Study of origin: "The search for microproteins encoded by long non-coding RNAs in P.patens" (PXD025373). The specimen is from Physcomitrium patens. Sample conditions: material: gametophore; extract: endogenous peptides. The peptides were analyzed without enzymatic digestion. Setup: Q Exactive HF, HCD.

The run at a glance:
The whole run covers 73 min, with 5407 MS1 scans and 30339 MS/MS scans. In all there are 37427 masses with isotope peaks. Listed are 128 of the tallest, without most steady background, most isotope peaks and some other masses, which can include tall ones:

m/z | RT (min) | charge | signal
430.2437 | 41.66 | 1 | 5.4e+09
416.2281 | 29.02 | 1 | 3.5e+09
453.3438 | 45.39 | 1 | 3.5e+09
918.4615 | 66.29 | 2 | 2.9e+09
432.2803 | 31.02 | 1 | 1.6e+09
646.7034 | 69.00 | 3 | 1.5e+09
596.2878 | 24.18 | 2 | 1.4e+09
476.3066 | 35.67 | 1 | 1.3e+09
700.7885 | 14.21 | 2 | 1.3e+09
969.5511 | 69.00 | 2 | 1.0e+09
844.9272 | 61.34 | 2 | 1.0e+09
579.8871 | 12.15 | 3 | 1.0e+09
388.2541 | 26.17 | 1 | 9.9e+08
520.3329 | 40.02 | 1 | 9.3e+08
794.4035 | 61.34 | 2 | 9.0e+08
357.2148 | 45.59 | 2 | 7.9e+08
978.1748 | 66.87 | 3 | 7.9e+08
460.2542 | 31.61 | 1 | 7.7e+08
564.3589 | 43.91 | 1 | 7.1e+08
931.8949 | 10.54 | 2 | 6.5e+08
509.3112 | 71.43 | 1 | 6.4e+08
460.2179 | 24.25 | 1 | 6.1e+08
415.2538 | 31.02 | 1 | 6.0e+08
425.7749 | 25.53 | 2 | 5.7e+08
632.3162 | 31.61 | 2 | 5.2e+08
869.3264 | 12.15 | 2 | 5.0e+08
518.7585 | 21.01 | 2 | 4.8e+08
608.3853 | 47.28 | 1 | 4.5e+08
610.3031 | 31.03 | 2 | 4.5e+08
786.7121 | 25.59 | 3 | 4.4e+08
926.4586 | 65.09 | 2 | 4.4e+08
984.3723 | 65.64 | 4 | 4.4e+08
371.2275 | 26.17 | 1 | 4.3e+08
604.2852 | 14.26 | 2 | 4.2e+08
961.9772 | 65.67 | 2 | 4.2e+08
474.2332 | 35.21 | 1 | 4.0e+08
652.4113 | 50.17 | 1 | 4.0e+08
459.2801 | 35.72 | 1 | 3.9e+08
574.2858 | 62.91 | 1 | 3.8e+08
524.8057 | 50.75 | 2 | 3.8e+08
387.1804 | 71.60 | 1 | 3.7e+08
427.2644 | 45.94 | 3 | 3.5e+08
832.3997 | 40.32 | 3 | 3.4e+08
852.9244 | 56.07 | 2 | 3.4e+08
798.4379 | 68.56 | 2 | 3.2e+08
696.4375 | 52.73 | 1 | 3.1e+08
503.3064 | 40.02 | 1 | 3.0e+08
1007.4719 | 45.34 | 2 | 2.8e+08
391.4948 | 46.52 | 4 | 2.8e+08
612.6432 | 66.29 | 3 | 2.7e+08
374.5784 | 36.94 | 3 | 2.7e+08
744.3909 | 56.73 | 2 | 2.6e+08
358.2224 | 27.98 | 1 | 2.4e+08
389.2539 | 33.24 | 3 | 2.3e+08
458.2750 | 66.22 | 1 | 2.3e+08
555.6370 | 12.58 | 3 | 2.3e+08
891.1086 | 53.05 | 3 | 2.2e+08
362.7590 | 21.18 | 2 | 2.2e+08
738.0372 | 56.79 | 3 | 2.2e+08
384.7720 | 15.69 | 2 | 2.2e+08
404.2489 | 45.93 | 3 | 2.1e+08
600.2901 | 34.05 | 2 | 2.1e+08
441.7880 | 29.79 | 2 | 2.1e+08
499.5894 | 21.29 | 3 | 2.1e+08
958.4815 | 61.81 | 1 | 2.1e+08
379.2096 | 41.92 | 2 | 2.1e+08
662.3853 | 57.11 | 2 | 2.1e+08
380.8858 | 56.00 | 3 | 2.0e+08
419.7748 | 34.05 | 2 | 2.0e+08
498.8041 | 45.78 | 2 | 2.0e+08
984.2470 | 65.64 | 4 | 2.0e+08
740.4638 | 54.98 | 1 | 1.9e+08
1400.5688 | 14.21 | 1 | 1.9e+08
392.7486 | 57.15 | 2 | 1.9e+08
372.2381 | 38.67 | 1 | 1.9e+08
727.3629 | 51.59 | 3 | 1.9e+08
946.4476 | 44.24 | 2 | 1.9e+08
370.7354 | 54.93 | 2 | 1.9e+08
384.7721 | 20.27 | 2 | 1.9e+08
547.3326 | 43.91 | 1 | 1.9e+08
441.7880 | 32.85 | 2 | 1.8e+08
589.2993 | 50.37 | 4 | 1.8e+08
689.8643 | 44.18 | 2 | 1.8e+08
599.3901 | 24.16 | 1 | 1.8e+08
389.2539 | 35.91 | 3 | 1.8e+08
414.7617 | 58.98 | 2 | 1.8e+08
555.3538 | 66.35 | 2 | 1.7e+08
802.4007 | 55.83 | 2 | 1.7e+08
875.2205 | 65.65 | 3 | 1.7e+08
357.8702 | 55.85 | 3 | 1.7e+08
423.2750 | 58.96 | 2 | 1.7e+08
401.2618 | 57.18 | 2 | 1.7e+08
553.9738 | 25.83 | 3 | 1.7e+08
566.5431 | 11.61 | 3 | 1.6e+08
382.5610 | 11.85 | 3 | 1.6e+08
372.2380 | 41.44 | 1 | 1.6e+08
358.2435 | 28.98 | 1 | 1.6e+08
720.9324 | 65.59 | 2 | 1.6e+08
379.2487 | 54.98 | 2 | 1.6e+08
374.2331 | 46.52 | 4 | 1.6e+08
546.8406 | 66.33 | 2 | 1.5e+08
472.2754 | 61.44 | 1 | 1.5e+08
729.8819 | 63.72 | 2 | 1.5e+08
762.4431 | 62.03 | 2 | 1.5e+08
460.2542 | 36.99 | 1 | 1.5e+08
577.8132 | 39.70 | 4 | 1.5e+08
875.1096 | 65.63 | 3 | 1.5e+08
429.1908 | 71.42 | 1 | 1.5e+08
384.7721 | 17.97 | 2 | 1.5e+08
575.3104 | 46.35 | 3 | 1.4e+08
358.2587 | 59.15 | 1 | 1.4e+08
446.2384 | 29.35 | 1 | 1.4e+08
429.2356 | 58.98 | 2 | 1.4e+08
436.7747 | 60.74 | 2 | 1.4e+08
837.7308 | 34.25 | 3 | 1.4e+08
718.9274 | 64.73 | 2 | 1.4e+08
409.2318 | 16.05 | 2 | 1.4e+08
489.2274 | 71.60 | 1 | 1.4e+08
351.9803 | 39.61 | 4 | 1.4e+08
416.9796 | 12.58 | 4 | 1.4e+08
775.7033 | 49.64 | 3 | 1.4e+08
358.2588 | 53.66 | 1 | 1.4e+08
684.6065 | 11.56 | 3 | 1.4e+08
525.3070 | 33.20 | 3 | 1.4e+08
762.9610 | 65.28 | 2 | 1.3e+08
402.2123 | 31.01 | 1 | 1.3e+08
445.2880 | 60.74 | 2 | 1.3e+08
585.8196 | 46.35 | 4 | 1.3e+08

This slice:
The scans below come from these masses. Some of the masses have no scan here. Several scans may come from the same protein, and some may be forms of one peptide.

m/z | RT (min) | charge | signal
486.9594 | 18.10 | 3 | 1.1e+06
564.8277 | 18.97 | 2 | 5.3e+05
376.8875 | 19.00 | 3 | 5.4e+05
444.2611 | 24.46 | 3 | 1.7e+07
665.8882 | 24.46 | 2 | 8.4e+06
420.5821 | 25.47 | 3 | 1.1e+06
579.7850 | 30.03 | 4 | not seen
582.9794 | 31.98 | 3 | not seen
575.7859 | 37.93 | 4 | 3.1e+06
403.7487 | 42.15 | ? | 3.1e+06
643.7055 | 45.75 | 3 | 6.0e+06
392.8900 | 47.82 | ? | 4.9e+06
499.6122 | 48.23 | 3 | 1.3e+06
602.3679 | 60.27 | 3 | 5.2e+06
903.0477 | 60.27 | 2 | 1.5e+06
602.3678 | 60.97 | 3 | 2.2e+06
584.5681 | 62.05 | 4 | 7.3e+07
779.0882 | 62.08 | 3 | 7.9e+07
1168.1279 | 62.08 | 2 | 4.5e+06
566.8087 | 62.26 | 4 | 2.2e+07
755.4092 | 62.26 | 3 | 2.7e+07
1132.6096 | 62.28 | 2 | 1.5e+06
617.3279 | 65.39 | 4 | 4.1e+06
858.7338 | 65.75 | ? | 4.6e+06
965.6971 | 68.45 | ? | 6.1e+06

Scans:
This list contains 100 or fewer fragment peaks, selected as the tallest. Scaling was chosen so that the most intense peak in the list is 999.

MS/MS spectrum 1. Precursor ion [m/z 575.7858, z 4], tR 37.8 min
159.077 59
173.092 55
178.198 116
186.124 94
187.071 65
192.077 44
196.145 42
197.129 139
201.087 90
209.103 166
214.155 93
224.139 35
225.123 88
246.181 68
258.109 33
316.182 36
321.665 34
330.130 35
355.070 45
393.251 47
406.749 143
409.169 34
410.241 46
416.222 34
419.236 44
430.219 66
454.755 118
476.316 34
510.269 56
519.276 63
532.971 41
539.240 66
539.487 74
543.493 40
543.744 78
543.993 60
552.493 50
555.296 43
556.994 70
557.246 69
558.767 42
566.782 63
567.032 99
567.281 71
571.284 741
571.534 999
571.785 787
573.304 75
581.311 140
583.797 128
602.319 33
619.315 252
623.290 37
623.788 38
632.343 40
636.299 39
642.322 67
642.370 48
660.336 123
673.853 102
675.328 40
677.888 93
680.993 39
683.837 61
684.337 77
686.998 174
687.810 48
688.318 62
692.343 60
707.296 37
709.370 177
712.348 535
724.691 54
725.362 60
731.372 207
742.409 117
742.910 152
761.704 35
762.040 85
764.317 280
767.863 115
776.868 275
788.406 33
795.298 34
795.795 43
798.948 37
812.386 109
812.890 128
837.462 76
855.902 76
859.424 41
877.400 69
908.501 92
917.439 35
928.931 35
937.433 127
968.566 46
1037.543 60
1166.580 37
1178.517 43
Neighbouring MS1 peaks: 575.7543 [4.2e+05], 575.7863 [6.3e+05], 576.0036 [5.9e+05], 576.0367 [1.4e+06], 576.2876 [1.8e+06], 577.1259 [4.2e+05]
Identified fragments:
- internal SA, 159.08
- internal AE-CO, 173.09
- internal GK, 186.12
- internal EG, 187.07
- y3²⁺, 197.13
- internal AE, 201.09
- a2, 214.16
- b2-H2O, 224.14
- b2-NH3, 225.12
- y2, 246.18
- internal AEG, 258.11
- internal EAE, 330.13
- y3, 393.25
- b4-NH3, 410.24
- y7²⁺, 419.24
- b8-H2O²⁺, 430.22
- y8²⁺, 454.76
- y9-H2O²⁺, 510.27
- y9²⁺, 519.28
- b11-H2O²⁺, 558.77
- precursor-H2O⁴⁺, 571.28
- precursor-NH3⁴⁺, 571.53
- precursor-NH3⁴⁺ iso1, 571.79
- b5-NH3, 573.30
- y5, 581.31
- y10²⁺, 583.80
- y11²⁺, 619.32
- b12-H2O²⁺, 623.29
- b12-NH3²⁺, 623.79
- b6-NH3, 660.34
- y12-NH3²⁺, 675.33
- y12²⁺, 683.84
- y12²⁺ iso1, 684.34
- y19³⁺, 687.00
- b13-H2O²⁺, 687.81
- b13-H2O²⁺ iso1, 688.32
- y6-NH3, 692.34
- y6, 709.37
- y13²⁺, 712.35
- y20³⁺, 724.69
- b7-NH3, 731.37
- y14-H2O²⁺, 767.86
- y14²⁺, 776.87
- y15²⁺, 812.39
- y15²⁺ iso1, 812.89
- y7, 837.46
- y16²⁺, 855.90
- b8-H2O, 859.42
- y8, 908.50
- b9-NH3, 917.44
- y17²⁺, 937.43
- y9, 1037.54
- y10, 1166.58
ID: QLGKYSAEGEAEEAKQGMFVK (0.99)

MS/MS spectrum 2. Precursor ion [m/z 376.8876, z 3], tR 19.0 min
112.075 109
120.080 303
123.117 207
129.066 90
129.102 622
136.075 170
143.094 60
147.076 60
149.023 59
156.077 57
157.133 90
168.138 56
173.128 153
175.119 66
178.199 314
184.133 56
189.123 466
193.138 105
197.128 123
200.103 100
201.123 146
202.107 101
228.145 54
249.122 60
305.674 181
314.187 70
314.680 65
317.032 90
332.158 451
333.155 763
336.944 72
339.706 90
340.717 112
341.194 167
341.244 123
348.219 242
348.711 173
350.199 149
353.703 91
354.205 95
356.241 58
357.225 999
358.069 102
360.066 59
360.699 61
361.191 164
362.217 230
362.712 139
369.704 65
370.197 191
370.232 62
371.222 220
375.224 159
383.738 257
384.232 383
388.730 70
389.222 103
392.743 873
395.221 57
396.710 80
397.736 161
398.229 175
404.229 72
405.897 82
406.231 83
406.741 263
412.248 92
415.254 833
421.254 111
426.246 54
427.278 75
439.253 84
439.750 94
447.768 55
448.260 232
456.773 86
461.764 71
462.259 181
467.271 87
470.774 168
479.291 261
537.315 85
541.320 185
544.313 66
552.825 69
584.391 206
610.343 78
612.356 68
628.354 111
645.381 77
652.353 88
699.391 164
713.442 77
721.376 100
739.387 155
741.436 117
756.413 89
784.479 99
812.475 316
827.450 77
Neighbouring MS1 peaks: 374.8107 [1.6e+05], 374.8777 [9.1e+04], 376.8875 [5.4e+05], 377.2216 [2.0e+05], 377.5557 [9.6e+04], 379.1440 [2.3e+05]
Identified fragments:
- y2, 189.12
- b2, 228.15
- b6-H2O²⁺, 305.67
- b6²⁺, 314.68
- b3, 356.24
- b7-H2O²⁺, 362.22
- b7-NH3²⁺, 362.71
- b7²⁺, 371.22
- b8-H2O²⁺, 397.74
- b8-NH3²⁺, 398.23
- b8²⁺, 406.74
- b4, 427.28
- b9-H2O²⁺, 461.76
- b9-NH3²⁺, 462.26
- b9²⁺, 470.77
- b5, 541.32
- b6-H2O, 610.34
- b6, 628.35
- a7, 713.44
- b7, 741.44
- a8, 784.48
- b8, 812.48
ID: RAKANSLAQLG (0.98)

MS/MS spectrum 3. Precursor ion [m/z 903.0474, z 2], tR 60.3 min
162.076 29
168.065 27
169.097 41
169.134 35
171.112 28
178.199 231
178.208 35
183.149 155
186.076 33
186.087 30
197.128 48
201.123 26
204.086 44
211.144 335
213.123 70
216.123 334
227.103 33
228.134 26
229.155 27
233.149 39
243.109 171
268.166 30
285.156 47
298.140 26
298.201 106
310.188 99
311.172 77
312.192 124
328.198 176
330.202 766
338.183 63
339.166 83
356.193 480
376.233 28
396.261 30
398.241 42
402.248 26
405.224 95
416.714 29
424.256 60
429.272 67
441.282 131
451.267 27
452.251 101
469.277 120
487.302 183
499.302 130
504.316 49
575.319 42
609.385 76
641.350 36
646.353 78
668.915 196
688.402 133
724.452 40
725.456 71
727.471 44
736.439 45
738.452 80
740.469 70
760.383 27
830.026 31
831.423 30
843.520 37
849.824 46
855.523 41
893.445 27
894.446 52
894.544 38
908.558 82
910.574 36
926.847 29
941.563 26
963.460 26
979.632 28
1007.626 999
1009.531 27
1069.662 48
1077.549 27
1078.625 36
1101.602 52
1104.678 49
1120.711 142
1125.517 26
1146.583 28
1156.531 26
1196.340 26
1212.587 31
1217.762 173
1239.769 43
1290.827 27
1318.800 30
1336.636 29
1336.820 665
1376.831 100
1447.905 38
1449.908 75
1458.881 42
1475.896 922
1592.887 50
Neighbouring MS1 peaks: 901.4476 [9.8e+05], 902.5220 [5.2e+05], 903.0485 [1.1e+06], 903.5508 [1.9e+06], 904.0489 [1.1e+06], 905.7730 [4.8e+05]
Identified fragments:
- internal VP-CO, 169.13
- internal GI, 171.11
- internal LP-CO, 183.15
- b2, 186.09
- internal VP, 197.13
- internal LP, 211.14
- y2, 233.15
- b3, 243.11
- internal LPG, 268.17
- internal NGI, 285.16
- y3-H2O, 312.19
- a4, 328.20
- y3, 330.20
- b4-H2O, 338.18
- b4-NH3, 339.17
- b4, 356.19
- internal PGIK, 396.26
- internal NGIL, 398.24
- b9-NH3²⁺, 424.26
- y4, 429.27
- a5, 441.28
- b5-H2O, 451.27
- b5-NH3, 452.25
- b5, 469.28
- y13²⁺, 668.92
- y14²⁺, 725.46
- y7, 727.47
- b8, 736.44
- b15²⁺, 738.45
- b17²⁺, 843.52
- precursor-NH3²⁺, 894.54
- y9, 941.56
- y10, 1069.66
- b11, 1078.63
- y12, 1239.77
- y13-H2O, 1318.80
- y13, 1336.82
- b14, 1376.83
- a15, 1447.91
- y14, 1449.91
- b15-NH3, 1458.88
- b15, 1475.90
ID: ANGILPGIKVDKGLVPLT (0.50) or ANGIIPGIKVDKGLVPLT (0.50)
The I/L forms fit the peaks equally well.

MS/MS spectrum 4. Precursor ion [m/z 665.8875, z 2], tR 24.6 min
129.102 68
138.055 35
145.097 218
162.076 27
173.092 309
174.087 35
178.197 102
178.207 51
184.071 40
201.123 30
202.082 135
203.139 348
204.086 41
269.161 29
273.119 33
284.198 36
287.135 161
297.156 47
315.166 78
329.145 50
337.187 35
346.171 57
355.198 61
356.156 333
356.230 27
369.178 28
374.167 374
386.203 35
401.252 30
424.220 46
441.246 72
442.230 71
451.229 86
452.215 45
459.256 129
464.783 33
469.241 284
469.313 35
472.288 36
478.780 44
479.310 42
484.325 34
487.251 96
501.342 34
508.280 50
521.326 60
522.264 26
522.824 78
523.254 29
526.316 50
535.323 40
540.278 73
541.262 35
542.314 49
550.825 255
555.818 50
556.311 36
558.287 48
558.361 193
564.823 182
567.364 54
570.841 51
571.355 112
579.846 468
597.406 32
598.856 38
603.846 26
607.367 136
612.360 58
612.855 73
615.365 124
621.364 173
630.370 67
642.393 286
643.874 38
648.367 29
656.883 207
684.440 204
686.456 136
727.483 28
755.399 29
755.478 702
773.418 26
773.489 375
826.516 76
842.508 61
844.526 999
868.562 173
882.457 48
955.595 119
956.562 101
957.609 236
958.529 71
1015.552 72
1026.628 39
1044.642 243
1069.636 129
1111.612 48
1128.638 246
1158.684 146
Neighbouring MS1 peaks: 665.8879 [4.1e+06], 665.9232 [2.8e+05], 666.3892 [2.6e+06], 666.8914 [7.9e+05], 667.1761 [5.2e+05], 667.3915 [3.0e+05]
Identified fragments:
- a2, 145.10
- b2, 173.09
- internal NS-CO, 174.09
- internal NS-H2O, 184.07
- internal SI, 201.12
- internal NS, 202.08
- y2, 203.14
- internal ANS, 273.12
- internal GIL, 284.20
- b3, 287.14
- internal NSI-H2O, 297.16
- internal NSI, 315.17
- a4, 346.17
- b4-H2O, 356.16
- internal GKGI, 356.23
- b4, 374.17
- internal ANSI, 386.20
- internal SKGK, 401.25
- a5, 459.26
- b5-H2O, 469.24
- y10²⁺, 479.31
- b5, 487.25
- y5, 501.34
- b11²⁺, 508.28
- y11²⁺, 522.82
- b6-H2O, 540.28
- b6-NH3, 541.26
- b12-H2O²⁺, 555.82
- b12-NH3²⁺, 556.31
- b6, 558.29
- y6, 558.36
- b12²⁺, 564.82
- y12-H2O²⁺, 570.84
- y12²⁺, 579.85
- b13-H2O²⁺, 612.36
- b13-NH3²⁺, 612.86
- y13²⁺, 615.37
- b13²⁺, 621.36
- precursor-H2O²⁺, 656.88
- y7, 686.46
- b8-H2O, 755.40
- y8-H2O, 755.48
- b8, 773.42
- y8, 773.49
- y9-H2O, 826.52
- y9, 844.53
- y10, 957.61
- b10, 958.53
- b11, 1015.55
- y11-H2O, 1026.63
- y11, 1044.64
- b12-NH3, 1111.61
- b12, 1128.64
- y12, 1158.68
ID: TANSIASKGKGILA (0.99)

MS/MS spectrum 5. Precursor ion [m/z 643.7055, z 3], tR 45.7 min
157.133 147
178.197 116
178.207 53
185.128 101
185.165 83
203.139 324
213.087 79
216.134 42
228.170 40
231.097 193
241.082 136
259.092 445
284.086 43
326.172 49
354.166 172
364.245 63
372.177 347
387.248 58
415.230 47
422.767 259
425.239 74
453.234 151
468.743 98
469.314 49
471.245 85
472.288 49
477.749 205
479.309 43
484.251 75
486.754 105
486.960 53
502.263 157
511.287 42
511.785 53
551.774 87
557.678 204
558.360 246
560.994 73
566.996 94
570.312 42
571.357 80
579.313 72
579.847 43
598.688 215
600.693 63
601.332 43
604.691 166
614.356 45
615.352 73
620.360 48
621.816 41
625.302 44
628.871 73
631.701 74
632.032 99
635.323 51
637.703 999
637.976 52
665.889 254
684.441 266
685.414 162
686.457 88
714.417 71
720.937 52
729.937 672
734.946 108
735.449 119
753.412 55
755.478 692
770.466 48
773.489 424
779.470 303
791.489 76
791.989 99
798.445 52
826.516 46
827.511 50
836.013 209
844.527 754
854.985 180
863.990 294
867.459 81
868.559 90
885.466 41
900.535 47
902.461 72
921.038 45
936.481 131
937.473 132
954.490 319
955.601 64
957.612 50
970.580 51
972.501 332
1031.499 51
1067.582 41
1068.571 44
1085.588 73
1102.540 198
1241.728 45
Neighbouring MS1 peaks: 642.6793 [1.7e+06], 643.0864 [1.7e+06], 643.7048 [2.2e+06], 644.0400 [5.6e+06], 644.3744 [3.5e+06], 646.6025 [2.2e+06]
Relative to scan 4, this peptide measures about 598.33 Da heavier. The peaks in common include scan 4's y2, y6, y7, y8, y9, y10, y10²⁺ and y12²⁺. Shifted by that mass, divided by the ion's charge: scan 4's b3 to 885.47 (b8 here), b4 to 972.50 (b9 here), b5 to 1085.59 (b10 here), b12²⁺ to 863.99 (b17²⁺ here).
Identified fragments:
- y2-H2O, 185.13
- y2, 203.14
- internal SK, 216.13
- internal VK, 228.17
- a2, 231.10
- b2-H2O, 241.08
- b2, 259.09
- b3-H2O, 354.17
- b3, 372.18
- y8²⁺, 387.25
- internal KTAN, 415.23
- y9²⁺, 422.77
- b4-H2O, 453.23
- b4, 471.25
- b9-H2O²⁺, 477.75
- y10²⁺, 479.31
- b9²⁺, 486.75
- y17³⁺, 557.68
- y6, 558.36
- y12²⁺, 579.85
- y18³⁺, 600.69
- precursor-H2O³⁺, 637.70
- y14²⁺, 665.89
- y7, 686.46
- y15-H2O²⁺, 720.94
- y15²⁺, 729.94
- b7-H2O, 753.41
- y8-H2O, 755.48
- y16-H2O²⁺, 770.47
- y8, 773.49
- y16²⁺, 779.47
- b16-H2O²⁺, 798.45
- y9-H2O, 826.52
- y17²⁺, 836.01
- y9, 844.53
- b17-H2O²⁺, 854.99
- b17²⁺, 863.99
- b8-H2O, 867.46
- b8, 885.47
- y18²⁺, 900.54
- b9-H2O, 954.49
- y10, 957.61
- b9, 972.50
- b10-H2O, 1067.58
- b10, 1085.59
ID: EELVKTANSIASKGKGILA (0.99)

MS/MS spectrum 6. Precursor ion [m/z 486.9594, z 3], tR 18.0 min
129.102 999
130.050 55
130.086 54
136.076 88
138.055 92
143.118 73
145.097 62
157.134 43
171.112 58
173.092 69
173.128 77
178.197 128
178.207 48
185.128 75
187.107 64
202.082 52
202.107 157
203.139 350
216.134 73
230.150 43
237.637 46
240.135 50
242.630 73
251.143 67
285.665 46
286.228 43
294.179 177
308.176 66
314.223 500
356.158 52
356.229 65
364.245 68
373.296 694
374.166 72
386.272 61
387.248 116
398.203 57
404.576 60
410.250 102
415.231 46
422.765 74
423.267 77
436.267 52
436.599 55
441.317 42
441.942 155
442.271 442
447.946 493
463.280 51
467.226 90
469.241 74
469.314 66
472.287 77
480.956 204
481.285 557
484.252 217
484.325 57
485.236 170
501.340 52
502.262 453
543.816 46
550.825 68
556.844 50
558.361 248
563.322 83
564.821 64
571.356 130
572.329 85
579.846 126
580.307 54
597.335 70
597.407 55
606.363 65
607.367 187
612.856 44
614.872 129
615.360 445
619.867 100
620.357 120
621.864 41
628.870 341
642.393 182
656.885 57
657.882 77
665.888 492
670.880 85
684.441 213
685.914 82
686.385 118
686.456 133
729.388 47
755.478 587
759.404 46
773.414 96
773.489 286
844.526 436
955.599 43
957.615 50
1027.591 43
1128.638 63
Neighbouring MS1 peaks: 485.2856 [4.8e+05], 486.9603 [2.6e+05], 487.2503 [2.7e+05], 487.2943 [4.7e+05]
Against scan 4, the neutral mass is about 128.10 Da heavier. Recurring here: scan 4's y5, y6, y7, y8, y9, y10, y12²⁺ and y13²⁺. Shifted by that mass, divided by the ion's charge: that scan's b3 to 415.23 (b4 here), b4 to 502.26 (b5 here), b6 to 686.39 (b7 here), b11²⁺ to 572.33 (b12²⁺ here), b12²⁺ to 628.87 (b13²⁺ here).
Identified fragments:
- internal GI-CO, 143.12
- internal TA-CO, 145.10
- internal GI, 171.11
- internal TA, 173.09
- y2-H2O, 185.13
- internal NS, 202.08
- y2, 203.14
- internal SK, 216.13
- b2, 230.15
- b5-H2O²⁺, 242.63
- b6²⁺, 308.18
- internal GKGI, 356.23
- internal TANS, 374.17
- y8²⁺, 387.25
- b4-NH3, 398.20
- b4, 415.23
- y9²⁺, 422.77
- y9²⁺ iso1, 423.27
- precursor-H2O³⁺, 480.96
- precursor-NH3³⁺, 481.29
- b5-H2O, 484.25
- b5-NH3, 485.24
- y5, 501.34
- b5, 502.26
- b11²⁺, 543.82
- y6, 558.36
- b12-H2O²⁺, 563.32
- b12²⁺, 572.33
- y12²⁺, 579.85
- b6-H2O, 597.34
- y13-H2O²⁺, 606.36
- y13²⁺, 615.36
- b13-H2O²⁺, 619.87
- b13-NH3²⁺, 620.36
- b13²⁺, 628.87
- y14-H2O²⁺, 656.89
- y14²⁺, 665.89
- b7, 686.39
- y7, 686.46
- y8-H2O, 755.48
- b8, 773.41
- y8, 773.49
- y9, 844.53
- y10, 957.62
ID: KTANSIASKGKGILA (0.99)

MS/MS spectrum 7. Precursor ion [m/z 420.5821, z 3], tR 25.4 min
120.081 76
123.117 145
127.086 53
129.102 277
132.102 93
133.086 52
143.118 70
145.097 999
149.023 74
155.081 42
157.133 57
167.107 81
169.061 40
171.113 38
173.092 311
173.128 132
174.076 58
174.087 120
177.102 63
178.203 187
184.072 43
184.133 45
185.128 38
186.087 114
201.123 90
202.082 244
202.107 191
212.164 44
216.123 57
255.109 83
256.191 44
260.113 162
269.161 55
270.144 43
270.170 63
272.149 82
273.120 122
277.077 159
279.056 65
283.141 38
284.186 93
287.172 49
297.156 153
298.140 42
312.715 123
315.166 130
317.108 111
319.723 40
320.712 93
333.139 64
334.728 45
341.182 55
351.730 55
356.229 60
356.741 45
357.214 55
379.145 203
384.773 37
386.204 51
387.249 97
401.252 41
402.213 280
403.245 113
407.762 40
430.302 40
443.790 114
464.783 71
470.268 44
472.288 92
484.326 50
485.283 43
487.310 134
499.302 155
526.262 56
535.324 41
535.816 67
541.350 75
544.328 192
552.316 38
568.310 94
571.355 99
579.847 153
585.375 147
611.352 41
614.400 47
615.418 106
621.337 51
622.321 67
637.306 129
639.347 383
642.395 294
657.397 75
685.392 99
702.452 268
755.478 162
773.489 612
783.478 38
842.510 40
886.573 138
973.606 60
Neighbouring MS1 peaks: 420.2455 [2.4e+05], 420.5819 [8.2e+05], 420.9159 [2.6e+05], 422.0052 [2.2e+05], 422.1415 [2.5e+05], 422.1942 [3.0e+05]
Compared with scan 4, the neutral mass is about 71.04 Da lighter. The peaks in common include that scan's b2. Shifted by that mass: that scan's y2 to 132.10 (y1 here), y5 to 430.30 (y4 here), y7 to 615.42 (y6 here), y8 to 702.45 (y7 here), y9 to 773.49 (y8 here).
Identified fragments:
- y1, 132.10
- a2, 145.10
- b2-H2O, 155.08
- b2, 173.09
- internal ANS-H2O, 255.11
- internal ASK-H2O, 269.16
- internal ANS, 273.12
- internal ASK, 287.17
- internal NSI-H2O, 297.16
- internal NSI, 315.17
- y7²⁺, 351.73
- internal GKGI, 356.23
- internal ANSI, 386.20
- y8²⁺, 387.25
- internal SKGK, 401.25
- y4, 430.30
- y9²⁺, 443.79
- y10²⁺, 487.31
- y11-H2O²⁺, 535.32
- y11-NH3²⁺, 535.82
- y11²⁺, 544.33
- y12²⁺, 579.85
- y6, 615.42
- y7, 702.45
- y8-H2O, 755.48
- y8, 773.49
- y9, 886.57
- y10, 973.61
ID: TANSIASKGKGIL (0.99)

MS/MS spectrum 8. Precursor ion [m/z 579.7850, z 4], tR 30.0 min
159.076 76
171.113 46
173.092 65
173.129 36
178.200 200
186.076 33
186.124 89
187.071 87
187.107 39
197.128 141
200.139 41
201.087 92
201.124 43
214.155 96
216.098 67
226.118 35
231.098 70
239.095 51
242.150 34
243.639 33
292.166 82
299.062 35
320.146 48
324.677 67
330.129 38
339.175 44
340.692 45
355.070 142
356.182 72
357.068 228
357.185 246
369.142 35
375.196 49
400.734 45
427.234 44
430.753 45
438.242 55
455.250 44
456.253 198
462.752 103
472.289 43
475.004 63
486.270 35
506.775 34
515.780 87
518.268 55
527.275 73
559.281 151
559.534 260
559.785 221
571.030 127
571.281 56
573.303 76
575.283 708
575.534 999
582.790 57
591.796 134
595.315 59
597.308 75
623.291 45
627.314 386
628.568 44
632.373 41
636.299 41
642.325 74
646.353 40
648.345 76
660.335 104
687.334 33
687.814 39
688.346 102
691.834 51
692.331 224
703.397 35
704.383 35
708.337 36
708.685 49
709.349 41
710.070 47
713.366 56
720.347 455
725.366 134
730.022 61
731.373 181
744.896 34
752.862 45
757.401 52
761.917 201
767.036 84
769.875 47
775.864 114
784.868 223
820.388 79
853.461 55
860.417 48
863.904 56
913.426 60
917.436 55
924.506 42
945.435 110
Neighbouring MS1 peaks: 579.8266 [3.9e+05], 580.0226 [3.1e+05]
Relative to scan 1, this peptide measures about 16.00 Da heavier. Recurring here: scan 1's y3²⁺. Shifted by that mass, divided by the ion's charge: that scan's y5 to 597.31, y6 to 725.37, y7 to 853.46, y7²⁺ to 427.23, y8 to 924.51.
Identified fragments:
- internal SA, 159.08
- internal LG, 171.11
- internal AE-CO, 173.09
- internal GK, 186.12
- internal EG, 187.07
- y3²⁺, 197.13
- internal AK, 200.14
- internal AE, 201.09
- a2, 214.16
- b2, 242.15
- internal KY, 292.17
- internal EAE, 330.13
- y7²⁺, 427.23
- y8-CH4SO²⁺, 430.75
- y8²⁺, 462.75
- y9-H2O²⁺, 518.27
- y9²⁺, 527.28
- b5-NH3, 573.30
- precursor-H2O⁴⁺, 575.28
- precursor-NH3⁴⁺, 575.53
- y10-H2O²⁺, 582.79
- y10²⁺, 591.80
- y11-CH4SO²⁺, 595.32
- y5, 597.31
- b12-H2O²⁺, 623.29
- y11²⁺, 627.31
- b6-NH3, 660.34
- b13-H2O²⁺, 687.81
- y13-CH4SO²⁺, 688.35
- y12²⁺, 691.83
- y19³⁺, 692.33
- y6-NH3, 708.34
- y13²⁺, 720.35
- y6, 725.37
- y20³⁺, 730.02
- b7-NH3, 731.37
- y14-H2O²⁺, 775.86
- y14²⁺, 784.87
- y15²⁺, 820.39
- y7, 853.46
- b16²⁺, 860.42
- y16²⁺, 863.90
- b9-NH3, 917.44
- y8, 924.51
- y17²⁺, 945.44
ID: QLGKYSAEGEAEEAKQGM[Oxidation]FVK (0.99)

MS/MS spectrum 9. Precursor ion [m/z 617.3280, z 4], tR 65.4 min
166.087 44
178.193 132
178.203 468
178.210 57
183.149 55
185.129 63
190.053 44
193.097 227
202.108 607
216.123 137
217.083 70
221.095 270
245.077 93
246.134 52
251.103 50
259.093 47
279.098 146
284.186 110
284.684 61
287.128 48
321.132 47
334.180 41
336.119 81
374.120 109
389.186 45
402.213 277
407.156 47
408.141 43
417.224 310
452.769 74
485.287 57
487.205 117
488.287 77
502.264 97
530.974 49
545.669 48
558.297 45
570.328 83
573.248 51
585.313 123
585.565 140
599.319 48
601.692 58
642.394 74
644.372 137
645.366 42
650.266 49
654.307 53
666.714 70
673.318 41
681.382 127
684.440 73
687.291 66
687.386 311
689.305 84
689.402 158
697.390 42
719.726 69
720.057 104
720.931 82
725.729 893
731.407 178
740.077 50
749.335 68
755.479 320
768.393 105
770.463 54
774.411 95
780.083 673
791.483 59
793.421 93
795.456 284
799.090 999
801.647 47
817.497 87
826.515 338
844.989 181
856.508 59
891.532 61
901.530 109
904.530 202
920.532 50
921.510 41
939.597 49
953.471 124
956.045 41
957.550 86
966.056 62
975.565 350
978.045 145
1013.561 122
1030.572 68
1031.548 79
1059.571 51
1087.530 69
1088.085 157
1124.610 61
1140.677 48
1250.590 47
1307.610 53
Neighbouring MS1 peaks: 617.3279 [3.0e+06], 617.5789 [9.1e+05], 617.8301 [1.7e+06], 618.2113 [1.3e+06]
Identified fragments:
- internal IA, 185.13
- internal DE-CO, 217.08
- y2, 221.10
- internal DE, 245.08
- internal YD-CO, 251.10
- internal EE, 259.09
- internal YD, 279.10
- y3, 334.18
- internal GYD, 336.12
- internal DEE, 374.12
- b4, 407.16
- internal YDE, 408.14
- y9²⁺, 452.77
- internal DEEL, 487.21
- y10²⁺, 488.29
- y22⁴⁺, 585.31
- y22⁴⁺ iso1, 585.57
- y19³⁺, 644.37
- y13²⁺, 645.37
- y20³⁺, 687.39
- y7, 689.40
- y21³⁺, 725.73
- y15²⁺, 731.41
- y22³⁺, 780.08
- y16²⁺, 795.46
- y23³⁺, 799.09
- y8, 817.50
- y17²⁺, 844.99
- y18²⁺, 901.53
- y9, 904.53
- y10-H2O, 957.55
- y19²⁺, 966.06
- y10, 975.57
- y20²⁺, 1030.57
- y21²⁺, 1088.09
ID: AGYDEELVKTANSIASKGKGILAM (0.99)

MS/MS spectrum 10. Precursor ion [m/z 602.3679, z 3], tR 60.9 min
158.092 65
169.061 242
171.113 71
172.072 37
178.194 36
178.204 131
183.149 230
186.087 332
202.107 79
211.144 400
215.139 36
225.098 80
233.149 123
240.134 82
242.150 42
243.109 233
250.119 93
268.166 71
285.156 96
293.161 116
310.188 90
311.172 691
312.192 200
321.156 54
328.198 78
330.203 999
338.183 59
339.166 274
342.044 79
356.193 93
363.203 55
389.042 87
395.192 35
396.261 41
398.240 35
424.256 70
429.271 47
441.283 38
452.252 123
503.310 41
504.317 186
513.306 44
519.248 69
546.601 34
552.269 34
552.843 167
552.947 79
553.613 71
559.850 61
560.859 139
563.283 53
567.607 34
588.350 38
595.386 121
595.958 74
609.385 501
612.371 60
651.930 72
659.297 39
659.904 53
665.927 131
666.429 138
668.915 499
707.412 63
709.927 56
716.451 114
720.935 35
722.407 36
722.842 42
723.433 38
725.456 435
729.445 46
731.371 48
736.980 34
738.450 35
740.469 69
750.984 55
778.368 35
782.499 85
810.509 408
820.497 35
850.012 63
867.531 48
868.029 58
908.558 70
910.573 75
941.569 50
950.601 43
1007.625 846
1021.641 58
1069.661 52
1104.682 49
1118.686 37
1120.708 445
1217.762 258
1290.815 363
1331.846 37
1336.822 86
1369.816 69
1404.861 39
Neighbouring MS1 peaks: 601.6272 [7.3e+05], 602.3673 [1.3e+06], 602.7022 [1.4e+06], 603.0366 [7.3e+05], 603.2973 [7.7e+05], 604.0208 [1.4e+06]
Identified fragments:
- a2, 158.09
- b2-NH3, 169.06
- b2, 186.09
- y2-H2O, 215.14
- b3-H2O, 225.10
- y2, 233.15
- b3, 243.11
- internal LPG, 268.17
- internal NGI, 285.16
- y3-H2O, 312.19
- a4, 328.20
- y3, 330.20
- b4-H2O, 338.18
- b4-NH3, 339.17
- b4, 356.19
- internal PGIK, 396.26
- internal NGIL, 398.24
- b9-NH3²⁺, 424.26
- y4, 429.27
- b5-NH3, 452.25
- y13-H2O²⁺, 659.90
- y13²⁺, 668.92
- y14-H2O²⁺, 716.45
- y14²⁺, 725.46
- b15-H2O²⁺, 729.45
- b15²⁺, 738.45
- y16²⁺, 810.51
- y17²⁺, 867.53
- y17²⁺ iso1, 868.03
- y9, 941.57
- y10, 1069.66
- y13, 1336.82
ID: ANGILPGIKVDKGLVPLT (0.50) or ANGIIPGIKVDKGLVPLT (0.50)
The I/L forms fit the peaks equally well.

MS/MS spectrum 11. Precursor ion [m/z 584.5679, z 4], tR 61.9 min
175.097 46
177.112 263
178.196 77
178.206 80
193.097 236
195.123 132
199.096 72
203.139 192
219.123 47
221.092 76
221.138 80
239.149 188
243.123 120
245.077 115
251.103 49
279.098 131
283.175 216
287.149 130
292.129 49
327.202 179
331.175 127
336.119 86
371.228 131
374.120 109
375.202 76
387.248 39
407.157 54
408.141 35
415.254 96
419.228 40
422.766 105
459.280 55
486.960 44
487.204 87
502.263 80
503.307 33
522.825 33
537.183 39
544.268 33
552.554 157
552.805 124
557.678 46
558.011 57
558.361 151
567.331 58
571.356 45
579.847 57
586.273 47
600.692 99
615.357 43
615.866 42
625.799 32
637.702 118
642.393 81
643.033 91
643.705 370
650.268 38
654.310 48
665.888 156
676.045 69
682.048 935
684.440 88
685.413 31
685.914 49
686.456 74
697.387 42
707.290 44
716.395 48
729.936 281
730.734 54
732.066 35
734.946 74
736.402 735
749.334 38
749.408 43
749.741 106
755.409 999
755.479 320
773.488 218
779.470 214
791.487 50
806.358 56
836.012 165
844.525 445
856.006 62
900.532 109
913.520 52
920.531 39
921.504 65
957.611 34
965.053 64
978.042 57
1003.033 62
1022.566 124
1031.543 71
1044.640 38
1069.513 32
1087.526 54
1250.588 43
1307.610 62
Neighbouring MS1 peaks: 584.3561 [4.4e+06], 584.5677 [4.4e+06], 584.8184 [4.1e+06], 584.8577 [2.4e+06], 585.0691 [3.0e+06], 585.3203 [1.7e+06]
Against scan 9, this peptide measures about 131.04 Da lighter. The peaks in common include that scan's b4. Moved by the same mass, divided by the ion's charge: that scan's y3 to 203.14 (y2 here), y7 to 558.36 (y6 here), y8 to 686.46 (y7 here), y9 to 773.49 (y8 here), y9²⁺ to 387.25 (y8²⁺ here).
Identified fragments:
- internal GY-CO, 193.10
- y2, 203.14
- internal GY, 221.09
- internal DE, 245.08
- internal YD-CO, 251.10
- internal YD, 279.10
- b3, 292.13
- internal GYD, 336.12
- internal DEE, 374.12
- y8²⁺, 387.25
- b4, 407.16
- internal YDE, 408.14
- y9²⁺, 422.77
- y15³⁺, 486.96
- internal DEEL, 487.20
- y11²⁺, 522.83
- internal YDEE, 537.18
- y21⁴⁺, 552.55
- y21⁴⁺ iso1, 552.81
- y17³⁺, 557.68
- y17³⁺ iso1, 558.01
- y6, 558.36
- y12²⁺, 579.85
- y18³⁺, 600.69
- y19³⁺, 643.71
- y14²⁺, 665.89
- y20³⁺, 682.05
- y7, 686.46
- y15²⁺, 729.94
- y21³⁺, 736.40
- b22³⁺, 749.41
- b22³⁺ iso1, 749.74
- y22³⁺, 755.41
- y8-H2O, 755.48
- y8, 773.49
- y16²⁺, 779.47
- y17²⁺, 836.01
- y9, 844.53
- y18²⁺, 900.53
- y10, 957.61
- y19²⁺, 965.05
- y20²⁺, 1022.57
- y11, 1044.64
ID: AGYDEELVKTANSIASKGKGILA (0.99)

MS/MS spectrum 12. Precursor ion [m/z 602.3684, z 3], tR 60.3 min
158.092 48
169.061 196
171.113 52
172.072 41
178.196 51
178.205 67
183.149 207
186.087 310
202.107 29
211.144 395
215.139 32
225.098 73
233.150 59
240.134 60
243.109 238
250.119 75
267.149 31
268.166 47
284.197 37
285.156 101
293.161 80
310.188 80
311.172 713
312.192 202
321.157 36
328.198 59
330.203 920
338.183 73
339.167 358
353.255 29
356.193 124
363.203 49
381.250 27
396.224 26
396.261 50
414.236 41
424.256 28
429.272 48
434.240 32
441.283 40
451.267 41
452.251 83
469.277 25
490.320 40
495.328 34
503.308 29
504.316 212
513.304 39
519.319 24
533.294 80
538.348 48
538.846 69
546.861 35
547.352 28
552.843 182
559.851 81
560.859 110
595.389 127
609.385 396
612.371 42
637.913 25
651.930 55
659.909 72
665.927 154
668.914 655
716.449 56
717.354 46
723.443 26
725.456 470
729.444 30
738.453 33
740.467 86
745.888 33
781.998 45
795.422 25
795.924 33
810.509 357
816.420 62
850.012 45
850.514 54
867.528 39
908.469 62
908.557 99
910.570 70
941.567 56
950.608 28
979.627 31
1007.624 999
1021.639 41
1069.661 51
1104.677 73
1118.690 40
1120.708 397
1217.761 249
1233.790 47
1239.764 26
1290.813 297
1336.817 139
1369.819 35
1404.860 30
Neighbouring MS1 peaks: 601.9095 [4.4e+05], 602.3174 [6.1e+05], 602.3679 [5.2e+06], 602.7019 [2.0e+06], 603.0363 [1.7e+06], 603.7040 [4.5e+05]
Identified fragments:
- a2, 158.09
- b2-NH3, 169.06
- internal GI, 171.11
- internal NG, 172.07
- internal LP-CO, 183.15
- b2, 186.09
- internal LP, 211.14
- y2-H2O, 215.14
- b3-H2O, 225.10
- y2, 233.15
- b3, 243.11
- internal LPG, 268.17
- internal GIL, 284.20
- internal NGI, 285.16
- y3-H2O, 312.19
- a4, 328.20
- y3, 330.20
- b4-H2O, 338.18
- b4-NH3, 339.17
- b4, 356.19
- internal GILP, 381.25
- internal PGIK, 396.26
- internal DKGL, 414.24
- b9-NH3²⁺, 424.26
- y4, 429.27
- a5, 441.28
- b5-H2O, 451.27
- b5-NH3, 452.25
- b5, 469.28
- internal PGIKV, 495.33
- y13-H2O²⁺, 659.91
- y13²⁺, 668.91
- y14-H2O²⁺, 716.45
- y14²⁺, 725.46
- b15-H2O²⁺, 729.44
- b15²⁺, 738.45
- y15²⁺, 782.00
- y16²⁺, 810.51
- y17²⁺, 867.53
- y9, 941.57
- y10, 1069.66
- y12, 1239.76
- y13, 1336.82
ID: ANGILPGIKVDKGLVPLT (0.50) or ANGIIPGIKVDKGLVPLT (0.50)
The I/L forms fit the peaks equally well.

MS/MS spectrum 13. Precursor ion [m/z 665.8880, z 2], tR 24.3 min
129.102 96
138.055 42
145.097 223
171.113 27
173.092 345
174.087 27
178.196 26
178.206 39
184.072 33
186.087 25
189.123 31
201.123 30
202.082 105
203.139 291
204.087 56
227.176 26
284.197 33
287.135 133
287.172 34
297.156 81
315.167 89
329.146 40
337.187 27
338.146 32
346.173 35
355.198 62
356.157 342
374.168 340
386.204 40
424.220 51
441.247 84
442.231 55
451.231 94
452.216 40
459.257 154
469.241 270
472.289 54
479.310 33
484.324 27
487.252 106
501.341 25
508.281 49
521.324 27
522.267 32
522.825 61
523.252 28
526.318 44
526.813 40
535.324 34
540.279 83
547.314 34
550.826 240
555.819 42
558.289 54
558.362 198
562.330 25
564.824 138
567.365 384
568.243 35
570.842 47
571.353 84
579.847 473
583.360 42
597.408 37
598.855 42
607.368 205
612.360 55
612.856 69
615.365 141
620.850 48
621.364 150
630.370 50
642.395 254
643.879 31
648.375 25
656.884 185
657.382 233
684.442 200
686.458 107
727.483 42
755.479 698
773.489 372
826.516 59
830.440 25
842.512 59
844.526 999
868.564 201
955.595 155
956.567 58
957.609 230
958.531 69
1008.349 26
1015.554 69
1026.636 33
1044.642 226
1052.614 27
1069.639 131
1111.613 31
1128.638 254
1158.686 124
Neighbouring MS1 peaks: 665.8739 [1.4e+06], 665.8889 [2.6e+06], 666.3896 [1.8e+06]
Same precursor as scan 4 and at about the same time. The peaks in common include that scan's y9, y10, y10²⁺, y11, y11²⁺, y12, y12²⁺ and y13²⁺.
Identified fragments:
- a2, 145.10
- internal GI, 171.11
- b2, 173.09
- internal NS-CO, 174.09
- internal NS-H2O, 184.07
- internal AN, 186.09
- internal SI, 201.12
- internal NS, 202.08
- y2, 203.14
- internal IL, 227.18
- internal GIL, 284.20
- b3, 287.14
- internal ASK, 287.17
- internal NSI-H2O, 297.16
- internal NSI, 315.17
- a4, 346.17
- b4-H2O, 356.16
- b4, 374.17
- internal ANSI, 386.20
- a5, 459.26
- b5-H2O, 469.24
- y10²⁺, 479.31
- b5, 487.25
- y5, 501.34
- b11²⁺, 508.28
- y11²⁺, 522.83
- b6-H2O, 540.28
- b12-H2O²⁺, 555.82
- b6, 558.29
- y6, 558.36
- b12²⁺, 564.82
- y12-H2O²⁺, 570.84
- y12²⁺, 579.85
- b13-H2O²⁺, 612.36
- b13-NH3²⁺, 612.86
- y13²⁺, 615.37
- b13²⁺, 621.36
- precursor-H2O²⁺, 656.88
- precursor-NH3²⁺, 657.38
- y7, 686.46
- y8-H2O, 755.48
- y8, 773.49
- y9-H2O, 826.52
- b9, 830.44
- y9, 844.53
- y10, 957.61
- b10, 958.53
- b11, 1015.55
- y11-H2O, 1026.64
- y11, 1044.64
- b12-NH3, 1111.61
- b12, 1128.64
- y12, 1158.69
ID: TANSIASKGKGILA (0.99)

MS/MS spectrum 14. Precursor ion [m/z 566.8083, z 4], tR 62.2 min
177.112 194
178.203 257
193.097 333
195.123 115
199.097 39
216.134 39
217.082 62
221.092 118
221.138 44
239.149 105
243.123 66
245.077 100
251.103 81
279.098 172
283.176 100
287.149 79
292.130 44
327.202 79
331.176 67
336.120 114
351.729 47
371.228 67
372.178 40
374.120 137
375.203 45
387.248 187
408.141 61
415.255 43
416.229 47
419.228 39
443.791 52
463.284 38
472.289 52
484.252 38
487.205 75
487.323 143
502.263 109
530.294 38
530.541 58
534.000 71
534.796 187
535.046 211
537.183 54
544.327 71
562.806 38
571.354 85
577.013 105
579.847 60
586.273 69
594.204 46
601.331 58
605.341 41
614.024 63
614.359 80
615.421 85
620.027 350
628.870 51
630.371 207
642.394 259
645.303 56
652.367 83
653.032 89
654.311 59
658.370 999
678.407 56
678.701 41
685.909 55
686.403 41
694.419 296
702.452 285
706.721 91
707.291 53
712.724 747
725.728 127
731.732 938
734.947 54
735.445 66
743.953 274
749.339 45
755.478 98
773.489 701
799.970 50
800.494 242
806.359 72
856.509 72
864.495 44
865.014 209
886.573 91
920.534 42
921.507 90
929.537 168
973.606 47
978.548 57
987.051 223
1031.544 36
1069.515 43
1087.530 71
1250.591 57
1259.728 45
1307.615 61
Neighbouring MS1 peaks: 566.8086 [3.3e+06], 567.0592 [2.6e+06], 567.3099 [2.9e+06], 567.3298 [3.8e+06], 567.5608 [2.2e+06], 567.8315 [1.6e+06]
Against scan 11, this peptide measures about 71.04 Da lighter. Recurring here: scan 11's b3. Shifted by that mass, divided by the ion's charge: that scan's y6 to 487.32 (y5 here), y7 to 615.42 (y6 here), y8 to 702.45 (y7 here), y8²⁺ to 351.73 (y7²⁺ here), y9 to 773.49 (y8 here).
Identified fragments:
- internal GY-CO, 193.10
- internal SK, 216.13
- internal DE-CO, 217.08
- internal GY, 221.09
- internal DE, 245.08
- internal YD-CO, 251.10
- internal YD, 279.10
- b3, 292.13
- internal GYD, 336.12
- y7²⁺, 351.73
- internal EEL, 372.18
- internal DEE, 374.12
- y8²⁺, 387.25
- internal YDE, 408.14
- y9²⁺, 443.79
- y14³⁺, 463.28
- internal DEEL, 487.21
- y5, 487.32
- y16³⁺, 534.00
- y20⁴⁺, 534.80
- y20⁴⁺ iso1, 535.05
- internal YDEE, 537.18
- y11²⁺, 544.33
- y17³⁺, 577.01
- y12²⁺, 579.85
- y6, 615.42
- y18³⁺, 620.03
- y13²⁺, 630.37
- y19³⁺, 658.37
- y14-NH3²⁺, 685.91
- y14²⁺, 694.42
- y7, 702.45
- y20³⁺, 712.72
- y21³⁺, 731.73
- y15-H2O²⁺, 734.95
- y15-NH3²⁺, 735.45
- y15²⁺, 743.95
- y8-H2O, 755.48
- y8, 773.49
- y16²⁺, 800.49
- y17-NH3²⁺, 856.51
- y17²⁺, 865.01
- y9, 886.57
- y18-H2O²⁺, 920.53
- y18²⁺, 929.54
- y10, 973.61
- y19²⁺, 987.05
- y13, 1259.73
ID: AGYDEELVKTANSIASKGKGIL (0.99)

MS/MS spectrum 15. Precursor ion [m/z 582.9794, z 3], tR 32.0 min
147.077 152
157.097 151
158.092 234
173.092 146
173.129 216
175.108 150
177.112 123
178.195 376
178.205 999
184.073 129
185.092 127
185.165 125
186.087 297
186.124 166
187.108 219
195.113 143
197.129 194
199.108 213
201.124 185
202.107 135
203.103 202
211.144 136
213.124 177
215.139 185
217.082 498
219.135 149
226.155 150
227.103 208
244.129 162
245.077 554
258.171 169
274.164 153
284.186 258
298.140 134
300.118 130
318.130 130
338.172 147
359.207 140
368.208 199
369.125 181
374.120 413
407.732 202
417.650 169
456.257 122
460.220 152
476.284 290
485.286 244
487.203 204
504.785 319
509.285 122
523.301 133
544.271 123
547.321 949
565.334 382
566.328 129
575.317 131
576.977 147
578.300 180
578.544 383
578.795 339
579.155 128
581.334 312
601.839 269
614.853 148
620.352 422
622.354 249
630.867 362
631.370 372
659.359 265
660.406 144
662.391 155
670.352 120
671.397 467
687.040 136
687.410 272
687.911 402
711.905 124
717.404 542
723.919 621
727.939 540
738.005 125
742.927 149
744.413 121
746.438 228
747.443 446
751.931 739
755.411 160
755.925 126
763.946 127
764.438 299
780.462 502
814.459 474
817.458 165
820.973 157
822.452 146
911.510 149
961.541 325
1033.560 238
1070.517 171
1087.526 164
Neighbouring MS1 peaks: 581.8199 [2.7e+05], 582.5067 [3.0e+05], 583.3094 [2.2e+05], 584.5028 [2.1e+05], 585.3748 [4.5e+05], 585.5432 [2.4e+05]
Identified fragments:
- y2-H2O, 186.12
- y2-NH3, 187.11
- a2, 217.08
- y3-NH3, 244.13
- b2, 245.08
- y6²⁺, 274.16
- b3, 374.12
- y5, 476.28
- b4, 487.20
- b10²⁺, 544.27
- y6, 547.32
- precursor-H2O³⁺, 576.98
- y12²⁺, 581.33
- y13-NH3²⁺, 622.35
- y13²⁺, 630.87
- y13²⁺ iso1, 631.37
- y7, 660.41
- y14²⁺, 687.41
- y14²⁺ iso1, 687.91
- y15-H2O²⁺, 742.93
- y8, 747.44
- y15²⁺, 751.93
- y11, 1033.56
- b10, 1087.53
ID: DEELVKTANSIASKGKG (0.99)

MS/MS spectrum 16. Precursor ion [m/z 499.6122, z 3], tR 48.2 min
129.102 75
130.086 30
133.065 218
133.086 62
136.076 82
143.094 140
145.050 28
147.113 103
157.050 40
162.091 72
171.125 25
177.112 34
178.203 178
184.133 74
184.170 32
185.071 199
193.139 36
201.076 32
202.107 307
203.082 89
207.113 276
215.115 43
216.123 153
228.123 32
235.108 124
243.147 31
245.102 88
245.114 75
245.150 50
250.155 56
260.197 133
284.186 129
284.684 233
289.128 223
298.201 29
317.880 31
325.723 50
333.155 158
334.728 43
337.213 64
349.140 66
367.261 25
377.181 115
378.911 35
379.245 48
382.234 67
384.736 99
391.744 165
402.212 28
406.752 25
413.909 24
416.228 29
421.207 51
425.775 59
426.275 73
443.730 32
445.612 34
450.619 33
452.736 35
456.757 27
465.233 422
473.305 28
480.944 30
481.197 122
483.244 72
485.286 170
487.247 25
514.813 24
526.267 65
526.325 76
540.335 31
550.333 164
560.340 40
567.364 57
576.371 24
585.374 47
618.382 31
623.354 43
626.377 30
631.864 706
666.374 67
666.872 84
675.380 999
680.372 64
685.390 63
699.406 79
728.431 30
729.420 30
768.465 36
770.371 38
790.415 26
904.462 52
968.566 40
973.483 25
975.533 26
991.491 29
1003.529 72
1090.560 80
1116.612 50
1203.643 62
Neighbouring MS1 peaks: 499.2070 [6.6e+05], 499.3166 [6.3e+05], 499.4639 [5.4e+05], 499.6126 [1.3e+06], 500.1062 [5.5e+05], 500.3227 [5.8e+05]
Identified fragments:
- y1-H2O, 129.10
- y1-NH3, 130.09
- Y immonium, 136.08
- y1, 147.11
- a2, 207.11
- b2, 235.11
- y2, 260.20
- y9²⁺, 514.81
- b9²⁺, 526.27
- y10²⁺, 550.33
- y5, 560.34
- y11-NH3²⁺, 623.35
- y11²⁺, 631.86
- y12-H2O²⁺, 666.37
- y12-NH3²⁺, 666.87
- y12²⁺, 675.38
ID: FSYARALQNSVLK (0.99)

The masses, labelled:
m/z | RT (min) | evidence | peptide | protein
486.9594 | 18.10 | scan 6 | KTANSIASKGKGILA | Fructose-bisphosphate aldolase (A0A2K1IRE6)
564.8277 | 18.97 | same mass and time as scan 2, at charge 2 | RAKANSLAQLG | Fructose-bisphosphate aldolase (A0A2K1IRE6)
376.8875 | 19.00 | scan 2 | RAKANSLAQLG | Fructose-bisphosphate aldolase (A0A2K1IRE6)
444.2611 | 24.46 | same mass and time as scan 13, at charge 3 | TANSIASKGKGILA | Fructose-bisphosphate aldolase (A0A2K1IRE6)
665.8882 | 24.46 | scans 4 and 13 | TANSIASKGKGILA | Fructose-bisphosphate aldolase (A0A2K1IRE6)
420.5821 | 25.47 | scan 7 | TANSIASKGKGIL | Fructose-bisphosphate aldolase (A0A2K1IRE6)
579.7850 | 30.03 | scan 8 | QLGKYSAEGEAEEAKQGM[Oxidation]FVK | Fructose-bisphosphate aldolase (A0A2K1IRE6)
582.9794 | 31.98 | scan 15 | DEELVKTANSIASKGKG | Fructose-bisphosphate aldolase (A0A2K1IRE6)
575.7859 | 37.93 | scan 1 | QLGKYSAEGEAEEAKQGMFVK | Fructose-bisphosphate aldolase (A0A2K1IRE6)
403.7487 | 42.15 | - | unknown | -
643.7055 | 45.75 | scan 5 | EELVKTANSIASKGKGILA | Fructose-bisphosphate aldolase (A0A2K1IRE6)
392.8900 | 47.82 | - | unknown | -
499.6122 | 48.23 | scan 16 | FSYARALQNSVLK | Fructose-bisphosphate aldolase (A0A2K1IRE6)
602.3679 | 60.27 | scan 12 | ANGILPGIKVDKGLVPLT (I or L uncertain) | Fructose-bisphosphate aldolase (A0A2K1IRE6)
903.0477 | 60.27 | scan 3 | ANGILPGIKVDKGLVPLT (I or L uncertain) | Fructose-bisphosphate aldolase (A0A2K1IRE6)
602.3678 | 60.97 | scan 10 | ANGILPGIKVDKGLVPLT (I or L uncertain) | Fructose-bisphosphate aldolase (A0A2K1IRE6)
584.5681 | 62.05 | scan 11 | AGYDEELVKTANSIASKGKGILA | Fructose-bisphosphate aldolase (A0A2K1IRE6)
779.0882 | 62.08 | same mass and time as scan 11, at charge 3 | AGYDEELVKTANSIASKGKGILA | Fructose-bisphosphate aldolase (A0A2K1IRE6)
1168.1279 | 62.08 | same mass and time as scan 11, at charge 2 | AGYDEELVKTANSIASKGKGILA | Fructose-bisphosphate aldolase (A0A2K1IRE6)
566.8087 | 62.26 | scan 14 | AGYDEELVKTANSIASKGKGIL | Fructose-bisphosphate aldolase (A0A2K1IRE6)
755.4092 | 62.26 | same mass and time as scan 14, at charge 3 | AGYDEELVKTANSIASKGKGIL | Fructose-bisphosphate aldolase (A0A2K1IRE6)
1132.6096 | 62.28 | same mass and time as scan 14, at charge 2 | AGYDEELVKTANSIASKGKGIL | Fructose-bisphosphate aldolase (A0A2K1IRE6)
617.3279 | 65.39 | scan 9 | AGYDEELVKTANSIASKGKGILAM | Fructose-bisphosphate aldolase (A0A2K1IRE6)
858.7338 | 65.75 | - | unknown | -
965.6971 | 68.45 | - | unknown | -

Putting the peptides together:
- Scans 1, 2, 3, 4, 5, 6, 7, 8, 9, 10, 11, 12, 13, 14, 15 and 16: 12 peptides of Fructose-bisphosphate aldolase (LOC112274252, A0A2K1IRE6). These scans cover residues 44-67, 133-150, 330-342 and 361-389 of its 393 residues.